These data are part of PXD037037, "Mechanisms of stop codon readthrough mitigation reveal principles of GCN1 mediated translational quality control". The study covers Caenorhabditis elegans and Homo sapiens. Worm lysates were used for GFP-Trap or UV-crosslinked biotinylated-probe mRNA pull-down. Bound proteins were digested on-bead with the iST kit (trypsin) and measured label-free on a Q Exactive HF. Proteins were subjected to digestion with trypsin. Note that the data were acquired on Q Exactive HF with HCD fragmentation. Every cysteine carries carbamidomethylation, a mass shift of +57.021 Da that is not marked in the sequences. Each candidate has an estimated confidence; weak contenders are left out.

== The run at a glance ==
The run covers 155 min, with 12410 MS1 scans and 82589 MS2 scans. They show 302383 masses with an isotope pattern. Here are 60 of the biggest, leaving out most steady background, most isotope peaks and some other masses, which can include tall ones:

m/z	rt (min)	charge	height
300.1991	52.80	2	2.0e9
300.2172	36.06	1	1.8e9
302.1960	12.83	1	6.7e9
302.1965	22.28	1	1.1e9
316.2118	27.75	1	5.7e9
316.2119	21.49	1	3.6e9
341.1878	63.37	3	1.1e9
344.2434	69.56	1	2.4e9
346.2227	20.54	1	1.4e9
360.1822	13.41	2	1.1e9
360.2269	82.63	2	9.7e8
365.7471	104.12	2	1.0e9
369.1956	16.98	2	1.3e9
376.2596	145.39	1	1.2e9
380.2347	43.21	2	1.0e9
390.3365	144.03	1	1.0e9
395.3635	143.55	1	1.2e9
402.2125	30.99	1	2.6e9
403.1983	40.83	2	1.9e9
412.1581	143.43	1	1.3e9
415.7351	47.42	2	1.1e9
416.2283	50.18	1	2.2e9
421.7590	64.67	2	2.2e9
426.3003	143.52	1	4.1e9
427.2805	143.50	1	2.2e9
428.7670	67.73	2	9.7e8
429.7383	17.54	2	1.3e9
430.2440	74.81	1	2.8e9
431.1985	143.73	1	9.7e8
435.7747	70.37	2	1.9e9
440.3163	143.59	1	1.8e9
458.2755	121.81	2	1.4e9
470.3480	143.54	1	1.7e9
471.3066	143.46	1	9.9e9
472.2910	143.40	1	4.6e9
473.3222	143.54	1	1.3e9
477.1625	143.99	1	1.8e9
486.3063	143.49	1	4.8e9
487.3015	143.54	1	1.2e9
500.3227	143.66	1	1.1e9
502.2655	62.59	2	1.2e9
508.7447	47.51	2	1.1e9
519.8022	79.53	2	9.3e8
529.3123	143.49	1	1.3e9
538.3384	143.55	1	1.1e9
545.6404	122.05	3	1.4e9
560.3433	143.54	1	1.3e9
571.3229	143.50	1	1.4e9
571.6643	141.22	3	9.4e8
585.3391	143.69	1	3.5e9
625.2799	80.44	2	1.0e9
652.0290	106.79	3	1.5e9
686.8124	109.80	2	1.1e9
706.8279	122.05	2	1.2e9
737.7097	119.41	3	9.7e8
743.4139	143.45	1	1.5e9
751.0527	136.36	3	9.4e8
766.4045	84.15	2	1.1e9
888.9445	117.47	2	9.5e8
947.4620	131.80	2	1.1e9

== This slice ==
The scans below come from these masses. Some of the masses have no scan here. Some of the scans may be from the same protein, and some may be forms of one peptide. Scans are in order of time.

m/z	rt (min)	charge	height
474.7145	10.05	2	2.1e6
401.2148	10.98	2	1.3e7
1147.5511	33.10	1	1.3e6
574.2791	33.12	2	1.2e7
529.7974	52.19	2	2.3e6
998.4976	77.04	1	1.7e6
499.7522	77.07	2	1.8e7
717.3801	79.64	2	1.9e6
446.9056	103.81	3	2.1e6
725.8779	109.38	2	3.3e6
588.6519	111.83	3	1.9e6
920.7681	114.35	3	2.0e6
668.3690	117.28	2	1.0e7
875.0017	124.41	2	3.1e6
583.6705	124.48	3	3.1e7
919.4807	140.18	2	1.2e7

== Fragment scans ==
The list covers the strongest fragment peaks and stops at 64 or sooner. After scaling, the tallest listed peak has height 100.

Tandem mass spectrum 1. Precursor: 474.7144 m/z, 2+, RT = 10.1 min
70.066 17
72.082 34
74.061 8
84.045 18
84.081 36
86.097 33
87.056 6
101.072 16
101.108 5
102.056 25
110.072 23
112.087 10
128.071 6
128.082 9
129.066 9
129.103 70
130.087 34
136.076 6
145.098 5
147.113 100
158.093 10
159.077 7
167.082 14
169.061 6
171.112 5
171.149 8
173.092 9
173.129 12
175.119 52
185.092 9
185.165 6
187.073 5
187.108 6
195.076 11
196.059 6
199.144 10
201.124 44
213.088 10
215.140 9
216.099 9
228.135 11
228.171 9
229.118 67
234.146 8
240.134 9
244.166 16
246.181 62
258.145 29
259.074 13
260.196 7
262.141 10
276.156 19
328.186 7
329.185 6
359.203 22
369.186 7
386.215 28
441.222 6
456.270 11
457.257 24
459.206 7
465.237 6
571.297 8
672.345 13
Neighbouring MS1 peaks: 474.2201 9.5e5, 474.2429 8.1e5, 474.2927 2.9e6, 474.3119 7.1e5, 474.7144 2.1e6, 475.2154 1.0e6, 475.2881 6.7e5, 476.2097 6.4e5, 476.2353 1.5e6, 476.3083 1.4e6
Fragment annotation: 175.119: y1 | 386.215: y3 | 102.056: a1 | 457.257: y4 | 84.045: imm E-H2O | 70.066: imm P | 672.345: y6 | 259.074: b2-H2O | 158.093: y1-NH3 | 213.088: b2-CH4SO | 112.087: imm R-NH3 | 74.061: imm T | 571.297: y5 | 369.186: y3-NH3 | 87.056: imm N
Top hit: EM(+15.99)TNAPNR - good

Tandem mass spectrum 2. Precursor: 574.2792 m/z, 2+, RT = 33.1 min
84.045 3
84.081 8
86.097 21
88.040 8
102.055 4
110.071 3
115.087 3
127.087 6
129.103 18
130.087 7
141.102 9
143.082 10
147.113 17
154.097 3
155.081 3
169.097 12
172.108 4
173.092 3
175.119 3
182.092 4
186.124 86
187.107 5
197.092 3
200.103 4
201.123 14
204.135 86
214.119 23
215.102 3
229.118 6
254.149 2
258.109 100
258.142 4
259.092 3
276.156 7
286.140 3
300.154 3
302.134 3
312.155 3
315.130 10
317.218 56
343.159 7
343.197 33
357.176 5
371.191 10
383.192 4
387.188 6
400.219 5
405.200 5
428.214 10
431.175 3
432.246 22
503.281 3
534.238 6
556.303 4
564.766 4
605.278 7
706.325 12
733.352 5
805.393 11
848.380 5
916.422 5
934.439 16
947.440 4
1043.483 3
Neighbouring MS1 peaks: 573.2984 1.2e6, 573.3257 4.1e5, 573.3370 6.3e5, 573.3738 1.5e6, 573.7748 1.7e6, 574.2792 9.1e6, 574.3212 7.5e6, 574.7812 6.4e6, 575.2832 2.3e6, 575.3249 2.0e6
Fragment annotation: 186.124: a2 | 214.119: b2 | 129.103: y1-H2O | 147.113: y1 | 934.439: y8 | 706.325: y6 | 805.393: y7 | 84.081: imm K-NH3 | 276.156: y2 | 343.159: b3 | 130.087: y1-NH3 | 605.278: y5 | 387.188: y3-H2O | 534.238: y4 | 405.200: y3 | 916.422: y8-H2O | 102.055: imm E | 258.142: y2-H2O | 197.092: b2-NH3 | 84.045: imm E-H2O | 302.134: int. TAE | 431.175: int. TAEE
Top hit: NVEVTAEEEK - firm

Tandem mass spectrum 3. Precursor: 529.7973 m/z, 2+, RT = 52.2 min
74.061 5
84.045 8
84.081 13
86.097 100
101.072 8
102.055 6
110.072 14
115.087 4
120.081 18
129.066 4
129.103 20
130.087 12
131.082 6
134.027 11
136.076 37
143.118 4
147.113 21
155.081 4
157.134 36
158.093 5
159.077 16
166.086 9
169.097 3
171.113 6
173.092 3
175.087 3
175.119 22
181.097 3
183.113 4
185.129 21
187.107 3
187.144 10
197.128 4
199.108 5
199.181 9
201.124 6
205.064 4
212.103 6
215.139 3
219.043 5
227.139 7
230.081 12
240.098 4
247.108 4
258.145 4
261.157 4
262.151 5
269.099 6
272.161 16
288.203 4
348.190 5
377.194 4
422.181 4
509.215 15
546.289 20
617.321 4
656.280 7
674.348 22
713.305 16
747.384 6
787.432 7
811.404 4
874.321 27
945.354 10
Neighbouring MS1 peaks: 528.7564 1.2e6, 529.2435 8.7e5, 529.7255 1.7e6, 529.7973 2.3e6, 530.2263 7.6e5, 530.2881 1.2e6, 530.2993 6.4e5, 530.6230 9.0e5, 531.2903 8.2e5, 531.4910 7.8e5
Fragment annotation: 86.097: imm L/I | 674.348: y8 | 147.113: y1 | 129.103: y1-H2O | 546.289: y6 | 272.161: b3 | 159.077: b2 | 84.081: imm K-NH3 | 130.087: y1-NH3 | 787.432: y9 | 131.082: a2 | 74.061: imm T | 348.190: y4 | 617.321: y7 | 187.107: y2-NH3
Top hit: SALIGAPTGSGK - firm

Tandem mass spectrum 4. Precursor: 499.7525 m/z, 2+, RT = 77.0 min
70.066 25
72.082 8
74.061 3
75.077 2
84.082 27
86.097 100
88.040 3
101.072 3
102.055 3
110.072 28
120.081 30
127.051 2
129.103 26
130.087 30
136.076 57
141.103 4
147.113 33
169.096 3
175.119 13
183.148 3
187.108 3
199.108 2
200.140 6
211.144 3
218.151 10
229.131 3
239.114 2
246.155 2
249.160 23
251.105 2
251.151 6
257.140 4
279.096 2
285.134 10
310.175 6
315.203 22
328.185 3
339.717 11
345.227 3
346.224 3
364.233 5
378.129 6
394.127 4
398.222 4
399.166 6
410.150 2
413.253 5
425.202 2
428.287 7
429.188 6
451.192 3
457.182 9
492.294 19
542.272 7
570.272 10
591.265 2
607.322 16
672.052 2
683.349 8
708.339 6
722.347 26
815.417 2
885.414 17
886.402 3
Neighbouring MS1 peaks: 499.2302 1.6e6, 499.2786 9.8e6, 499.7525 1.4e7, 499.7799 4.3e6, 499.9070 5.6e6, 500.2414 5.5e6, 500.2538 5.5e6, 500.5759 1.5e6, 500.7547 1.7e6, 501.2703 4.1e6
Fragment annotation: 86.097: imm L/I | 136.076: imm Y | 120.081: imm F | 722.347: y6 | 249.160: a2 | 492.294: y4 | 885.414: y7 | 607.322: y5 | 175.119: y1 | 72.082: imm V | 378.129: int. DDF | 394.127: int. YDD | 229.131: y2-NH3 | 88.040: imm D | 345.227: y3 | 251.105: int. YD-CO | 246.155: y2 | 279.096: int. YD
Top hit: IYDDFVAR - firm

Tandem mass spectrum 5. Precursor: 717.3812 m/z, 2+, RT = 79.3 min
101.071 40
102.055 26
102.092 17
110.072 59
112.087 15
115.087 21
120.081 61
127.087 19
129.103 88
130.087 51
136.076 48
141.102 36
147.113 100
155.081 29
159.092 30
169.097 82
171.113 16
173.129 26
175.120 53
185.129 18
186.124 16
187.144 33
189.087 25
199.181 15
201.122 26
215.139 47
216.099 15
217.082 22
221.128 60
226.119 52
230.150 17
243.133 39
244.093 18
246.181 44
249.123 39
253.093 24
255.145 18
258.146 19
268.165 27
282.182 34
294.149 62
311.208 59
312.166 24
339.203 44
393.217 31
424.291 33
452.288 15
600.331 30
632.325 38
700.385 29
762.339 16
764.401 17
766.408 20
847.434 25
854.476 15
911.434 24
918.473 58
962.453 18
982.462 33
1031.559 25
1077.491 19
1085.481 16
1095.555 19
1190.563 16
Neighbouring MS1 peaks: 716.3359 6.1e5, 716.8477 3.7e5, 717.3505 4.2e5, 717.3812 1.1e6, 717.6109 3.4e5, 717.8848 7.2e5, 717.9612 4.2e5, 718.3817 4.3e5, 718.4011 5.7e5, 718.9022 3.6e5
Fragment annotation: 147.113: y1 | 129.103: y1-H2O | 294.149: y2 | 311.208: a4 | 918.473: y9-CH4SO | 226.119: int. GPA | 130.087: y1-NH3 | 339.203: b4 | 632.325: y12++ | 282.182: int. PAL | 982.462: y9 | 424.291: a5 | 393.217: y3 | 600.331: y12-CH4SO++ | 268.165: b3 | 847.434: y8-CH4SO | 1031.559: y10-CH4SO | 911.434: y8 | 1095.555: y10 | 764.401: y7 | 230.150: y2-CH4SO | 171.113: b2 | 452.288: b5
Top hit: LGPALAM(+15.99)GNTVVM(+15.99)K - firm

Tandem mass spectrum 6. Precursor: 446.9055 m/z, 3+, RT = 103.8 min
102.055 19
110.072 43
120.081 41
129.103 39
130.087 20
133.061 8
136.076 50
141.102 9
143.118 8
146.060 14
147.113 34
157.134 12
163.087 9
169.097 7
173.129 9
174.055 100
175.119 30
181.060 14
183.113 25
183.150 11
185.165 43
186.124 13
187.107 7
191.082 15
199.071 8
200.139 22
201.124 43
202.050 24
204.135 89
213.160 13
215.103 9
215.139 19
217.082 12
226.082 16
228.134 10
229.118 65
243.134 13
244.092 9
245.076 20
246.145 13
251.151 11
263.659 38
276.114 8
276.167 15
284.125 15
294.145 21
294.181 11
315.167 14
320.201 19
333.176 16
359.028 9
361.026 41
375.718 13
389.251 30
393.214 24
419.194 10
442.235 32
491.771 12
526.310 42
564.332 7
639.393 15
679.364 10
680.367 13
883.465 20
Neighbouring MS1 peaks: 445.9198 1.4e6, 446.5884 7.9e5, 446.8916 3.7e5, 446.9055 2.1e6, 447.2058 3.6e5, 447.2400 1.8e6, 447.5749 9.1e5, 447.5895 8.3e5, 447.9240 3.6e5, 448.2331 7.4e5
Fragment annotation: 110.072: imm H | 526.310: y4 | 263.659: y4++ | 442.235: y7++ | 175.119: y1 | 389.251: y3 | 883.465: y7 | 320.201: y5++ | 102.055: a1 | 226.082: b2-H2O | 276.167: y2 | 639.393: y5 | 186.124: y3-H2O++ | 375.718: y6-H2O++ | 491.771: y8++ | 244.092: b2
Top hit: ENLVDEIHLTR - firm

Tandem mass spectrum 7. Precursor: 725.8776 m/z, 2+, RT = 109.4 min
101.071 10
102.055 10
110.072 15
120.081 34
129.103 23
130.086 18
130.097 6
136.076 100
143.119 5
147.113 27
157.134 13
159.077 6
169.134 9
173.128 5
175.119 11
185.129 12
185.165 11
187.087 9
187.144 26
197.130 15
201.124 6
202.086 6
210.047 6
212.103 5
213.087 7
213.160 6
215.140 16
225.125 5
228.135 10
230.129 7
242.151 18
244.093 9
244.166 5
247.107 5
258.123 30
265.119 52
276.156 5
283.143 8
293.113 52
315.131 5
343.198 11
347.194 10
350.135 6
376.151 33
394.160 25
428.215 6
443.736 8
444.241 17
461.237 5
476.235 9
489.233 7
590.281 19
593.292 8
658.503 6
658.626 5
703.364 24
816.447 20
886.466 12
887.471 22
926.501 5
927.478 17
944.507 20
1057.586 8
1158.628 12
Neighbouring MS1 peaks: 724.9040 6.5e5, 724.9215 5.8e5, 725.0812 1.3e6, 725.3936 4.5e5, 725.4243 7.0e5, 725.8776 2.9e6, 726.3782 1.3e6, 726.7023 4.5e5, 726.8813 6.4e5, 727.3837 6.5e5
Fragment annotation: 136.076: imm Y | 265.119: a2 | 293.113: b2 | 376.151: b3-H2O | 147.113: y1 | 187.144: int. TI-CO | 394.160: b3 | 703.364: y6 | 129.103: y1-H2O | 944.507: y8 | 816.447: y7 | 590.281: y5 | 130.086: y1-NH3 | 242.151: int. IQ | 927.478: y8-NH3 | 215.140: int. TI | 197.130: int. TI-H2O | 1158.628: y10 | 343.198: int. TIQ | 228.135: int. LN | 102.055: imm E | 347.194: y3 | 101.071: imm Q | 244.093: int. NE | 476.235: y4 | 1057.586: y9 | 489.233: b4-H2O | 428.215: int. LNEA | 926.501: y8-H2O | 315.131: int. NEA | 276.156: y2
Top hit: YETIQLLNEAEK - firm

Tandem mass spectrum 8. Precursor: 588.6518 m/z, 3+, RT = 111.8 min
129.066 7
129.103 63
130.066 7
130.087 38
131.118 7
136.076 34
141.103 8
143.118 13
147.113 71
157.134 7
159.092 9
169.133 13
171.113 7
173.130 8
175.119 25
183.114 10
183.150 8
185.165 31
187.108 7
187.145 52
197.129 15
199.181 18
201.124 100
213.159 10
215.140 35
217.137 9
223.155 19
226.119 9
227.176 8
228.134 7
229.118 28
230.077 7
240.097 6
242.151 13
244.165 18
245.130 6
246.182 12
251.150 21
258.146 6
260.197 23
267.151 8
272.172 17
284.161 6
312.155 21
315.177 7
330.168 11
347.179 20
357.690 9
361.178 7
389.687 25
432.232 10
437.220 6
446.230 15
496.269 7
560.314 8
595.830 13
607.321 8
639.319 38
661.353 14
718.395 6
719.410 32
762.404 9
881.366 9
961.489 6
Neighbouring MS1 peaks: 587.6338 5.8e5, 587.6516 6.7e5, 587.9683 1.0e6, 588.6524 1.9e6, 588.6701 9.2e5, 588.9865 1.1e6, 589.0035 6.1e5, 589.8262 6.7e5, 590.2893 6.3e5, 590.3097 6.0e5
Fragment annotation: 201.124: a2 | 147.113: y1 | 129.103: y1-H2O | 130.087: y1-NH3 | 719.410: y7 | 229.118: b2 | 312.155: b3-H2O | 197.129: y3++ | 661.353: y13++ | 595.830: y12++ | 246.182: y2 | 330.168: b3 | 560.314: y11++
Top hit: DLTLMATGNKPSAAFVK - firm

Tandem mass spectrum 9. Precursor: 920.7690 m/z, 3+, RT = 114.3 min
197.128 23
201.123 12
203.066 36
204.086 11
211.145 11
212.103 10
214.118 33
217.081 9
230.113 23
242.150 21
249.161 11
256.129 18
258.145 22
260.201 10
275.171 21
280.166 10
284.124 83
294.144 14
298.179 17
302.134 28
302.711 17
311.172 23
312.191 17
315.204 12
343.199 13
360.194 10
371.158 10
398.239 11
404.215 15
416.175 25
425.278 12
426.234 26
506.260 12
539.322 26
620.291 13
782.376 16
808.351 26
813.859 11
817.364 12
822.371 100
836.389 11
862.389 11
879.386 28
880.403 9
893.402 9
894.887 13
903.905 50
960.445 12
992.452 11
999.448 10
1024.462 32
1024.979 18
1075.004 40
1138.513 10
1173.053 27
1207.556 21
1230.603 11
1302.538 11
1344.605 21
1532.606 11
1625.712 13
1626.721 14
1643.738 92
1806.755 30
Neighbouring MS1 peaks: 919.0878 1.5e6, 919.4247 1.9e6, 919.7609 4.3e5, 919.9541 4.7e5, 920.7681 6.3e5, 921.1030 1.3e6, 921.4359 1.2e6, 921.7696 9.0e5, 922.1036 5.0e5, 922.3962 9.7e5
Fragment annotation: 822.371: y16++ | 1643.738: y16 | 284.124: b3-H2O | 903.905: y17++ | 1075.004: y21++ | 203.066: b2 | 214.118: int. VN | 1024.462: y20++ | 879.386: y8 | 302.134: b3 | 1173.053: y23++ | 539.322: int. PVTGAI | 426.234: int. PVTGA | 808.351: y7 | 416.175: b4 | 197.128: int. PV | 311.172: int. VNP | 230.113: int. TGA | 258.145: y2-NH3 | 1207.556: y12 | 1344.605: y13 | 242.150: int. GAI | 275.171: y2 | 404.215: y3 | 1626.721: y16-NH3 | 894.887: y17-H2O++ | 343.199: int. TGAI | 620.291: y5 | 1625.712: y16-H2O | 201.123: int. VT | 960.445: y18++ | 813.859: y16-NH3++ | 212.103: int. NP | 217.081: int. SE
Top hit: DSVNPVTGAIYPSDHGSALAGMSEEQK - firm

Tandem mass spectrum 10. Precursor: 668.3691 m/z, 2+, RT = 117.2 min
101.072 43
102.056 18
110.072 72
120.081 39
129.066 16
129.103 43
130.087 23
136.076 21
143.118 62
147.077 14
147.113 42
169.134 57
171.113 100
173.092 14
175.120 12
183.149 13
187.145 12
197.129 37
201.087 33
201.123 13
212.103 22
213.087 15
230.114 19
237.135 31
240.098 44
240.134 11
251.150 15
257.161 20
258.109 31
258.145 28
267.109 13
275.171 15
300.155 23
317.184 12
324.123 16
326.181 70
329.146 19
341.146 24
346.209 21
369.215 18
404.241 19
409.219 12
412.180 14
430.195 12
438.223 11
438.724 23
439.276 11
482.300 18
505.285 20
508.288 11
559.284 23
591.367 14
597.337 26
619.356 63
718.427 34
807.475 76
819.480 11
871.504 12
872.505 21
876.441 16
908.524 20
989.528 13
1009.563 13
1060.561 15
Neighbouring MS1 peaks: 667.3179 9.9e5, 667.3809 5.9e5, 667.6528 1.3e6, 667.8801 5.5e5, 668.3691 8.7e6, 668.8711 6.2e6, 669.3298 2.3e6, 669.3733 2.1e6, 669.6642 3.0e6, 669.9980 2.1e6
Fragment annotation: 171.113: b2 | 807.475: y8 | 110.072: imm H | 326.181: y3 | 619.356: int. PLSALH | 143.118: a2 | 101.072: imm Q | 597.337: y6 | 300.155: b3 | 908.524: y9 | 404.241: y8++ | 329.146: int. AEQ | 482.300: int. PLSAL | 102.056: imm E | 369.215: int. PLSA | 409.219: int. SALH | 430.195: int. AEQT
Top hit: VAEQTPLSALHVA - firm

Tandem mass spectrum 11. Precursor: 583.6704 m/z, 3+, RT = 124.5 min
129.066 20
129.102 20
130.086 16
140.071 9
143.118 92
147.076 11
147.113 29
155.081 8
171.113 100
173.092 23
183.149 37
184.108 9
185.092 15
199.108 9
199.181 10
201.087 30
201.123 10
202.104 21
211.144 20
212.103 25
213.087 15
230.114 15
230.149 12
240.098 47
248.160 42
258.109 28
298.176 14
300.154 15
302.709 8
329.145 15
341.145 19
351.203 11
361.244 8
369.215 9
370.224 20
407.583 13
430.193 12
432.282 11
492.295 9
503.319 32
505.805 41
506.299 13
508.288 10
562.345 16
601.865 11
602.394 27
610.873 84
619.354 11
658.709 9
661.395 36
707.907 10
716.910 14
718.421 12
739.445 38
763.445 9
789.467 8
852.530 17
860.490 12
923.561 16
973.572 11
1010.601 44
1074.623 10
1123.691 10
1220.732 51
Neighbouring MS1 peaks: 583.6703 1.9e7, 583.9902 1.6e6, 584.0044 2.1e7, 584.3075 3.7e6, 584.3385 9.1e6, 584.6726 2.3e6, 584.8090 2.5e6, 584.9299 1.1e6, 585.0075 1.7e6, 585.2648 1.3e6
Relative to scan 10, the neutral mass is about 413.27 Da heavier. Shared peaks include that scan's b2 and b3. Moved by the same mass, divided by the ion's charge: that scan's y3 to 739.445 (y7 here), y6 to 1010.601 (y10 here), y8 to 1220.732 (y12 here), y8++ to 610.873 (y12++ here).
Fragment annotation: 171.113: b2 | 143.118: a2 | 610.873: y12++ | 1220.732: y12 | 240.098: int. EQ-H2O | 1010.601: y10 | 248.160: y2 | 505.805: y10++ | 739.445: y7 | 183.149: int. PL-CO | 661.395: y13++ | 503.319: y5 | 201.087: int. AE | 147.113: y1 | 258.109: int. EQ | 602.394: y6 | 212.103: int. QT-H2O | 173.092: int. AE-CO | 211.144: int. PL | 370.224: y7++ | 129.102: y1-H2O | 852.530: y8 | 923.561: y9 | 130.086: y1-NH3 | 562.345: y11++ | 230.114: int. QT | 329.145: int. AEQ | 300.154: b3 | 716.910: y14-NH3++ | 298.176: int. PLS | 430.193: int. AEQT | 230.149: y2-H2O | 619.354: int. PLSALH | 601.865: y12-H2O++ | 432.282: y4 | 1123.691: y11 | 201.123: int. LS | 369.215: int. PLSA | 199.108: int. TP | 361.244: y3
Top hit: VAEQTPLSALHVAALTK - firm

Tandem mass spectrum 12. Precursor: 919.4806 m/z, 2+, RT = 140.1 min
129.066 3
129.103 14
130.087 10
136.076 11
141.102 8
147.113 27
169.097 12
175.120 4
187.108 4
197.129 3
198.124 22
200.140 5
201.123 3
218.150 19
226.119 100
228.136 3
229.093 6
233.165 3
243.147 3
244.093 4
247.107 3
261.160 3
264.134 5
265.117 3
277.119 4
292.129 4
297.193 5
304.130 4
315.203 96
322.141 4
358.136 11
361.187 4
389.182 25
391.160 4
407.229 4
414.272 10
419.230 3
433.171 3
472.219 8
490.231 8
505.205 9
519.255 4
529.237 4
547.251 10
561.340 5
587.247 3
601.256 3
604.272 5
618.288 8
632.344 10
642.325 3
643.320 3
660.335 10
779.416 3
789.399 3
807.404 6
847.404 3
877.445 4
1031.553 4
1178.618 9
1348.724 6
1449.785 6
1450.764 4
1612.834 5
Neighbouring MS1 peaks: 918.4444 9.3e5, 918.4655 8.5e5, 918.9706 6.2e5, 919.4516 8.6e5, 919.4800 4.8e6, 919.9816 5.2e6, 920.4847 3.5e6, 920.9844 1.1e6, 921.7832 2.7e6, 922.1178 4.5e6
Fragment annotation: 226.119: b2 | 315.203: y3 | 147.113: y1 | 389.182: b3 | 198.124: a2 | 218.150: y2 | 129.103: y1-H2O | 169.097: int. PA | 136.076: imm Y | 358.136: int. NNE | 660.335: b6 | 414.272: y4 | 632.344: a6 | 130.087: y1-NH3 | 547.251: b5 | 505.205: int. NNEF | 1178.618: y10 | 141.102: int. PA-CO | 490.231: b4 | 472.219: b4-H2O | 807.404: b7 | 1348.724: y12 | 1449.785: y13 | 229.093: int. NN | 1612.834: y14 | 561.340: y5 | 264.134: int. QY-CO | 297.193: y3-H2O | 200.140: y2-H2O | 1031.553: y9 | 277.119: int. EF | 391.160: int. NEF | 304.130: int. YTG-H2O | 529.237: b5-H2O | 361.187: a3 | 322.141: int. YTG | 292.129: int. QY | 244.093: int. NE | 519.255: a5 | 197.129: int. VP | 247.107: int. YT-H2O | 642.325: b6-H2O | 261.160: int. IF | 228.136: int. IN | 265.117: int. YT | 233.165: int. IF-CO | 419.230: int. TGIF | 201.123: y2-NH3 | 789.399: b7-H2O
Top hit: PQYTGIFINNEFVPAK - firm

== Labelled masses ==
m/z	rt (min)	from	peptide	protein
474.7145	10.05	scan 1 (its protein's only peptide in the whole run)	EM(+15.99)TNAPNR	C42C1.8 (rests on one peptide)
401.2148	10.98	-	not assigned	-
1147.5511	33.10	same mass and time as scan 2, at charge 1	NVEVTAEEEK	stim-1
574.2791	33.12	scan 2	NVEVTAEEEK	stim-1
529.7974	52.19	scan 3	SALIGAPTGSGK	Activating signal cointegrator 1 complex subunit 3 (Q9XWI1)
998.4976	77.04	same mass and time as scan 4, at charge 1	IYDDFVAR	alh-1
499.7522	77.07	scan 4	IYDDFVAR	alh-1
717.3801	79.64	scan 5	LGPALAM(+15.99)GNTVVM(+15.99)K	alh-1
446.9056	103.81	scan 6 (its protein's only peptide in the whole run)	ENLVDEIHLTR	dhfr-1 (rests on one peptide)
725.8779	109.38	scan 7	YETIQLLNEAEK	Activating signal cointegrator 1 complex subunit 3 (Q9XWI1)
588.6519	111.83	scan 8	DLTLMATGNKPSAAFVK	Disease resistance R13L4/SHOC-2-like LRR domain-containing protein (Q95ZS5)
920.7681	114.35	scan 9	DSVNPVTGAIYPSDHGSALAGMSEEQK	ric-8
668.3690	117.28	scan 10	VAEQTPLSALHVA	alh-1
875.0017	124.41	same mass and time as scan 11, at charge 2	VAEQTPLSALHVAALTK	alh-1
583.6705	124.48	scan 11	VAEQTPLSALHVAALTK	alh-1
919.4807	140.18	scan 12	PQYTGIFINNEFVPAK	alh-1

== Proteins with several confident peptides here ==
- Scans 3 and 7: 2 peptides of Activating signal cointegrator 1 complex subunit 3 (CELE_Y54E2A.4, Q9XWI1). These scans cover residues 832-843 and 1197-1208 of its 2017 residues.
- Scans 4, 5, 10, 11 and 12: 5 peptides of Aldehyde dehydrogenase domain-containing protein (alh-1, Q20780). These scans cover residues 27-42, 189-219 and 324-331 of its 510 residues.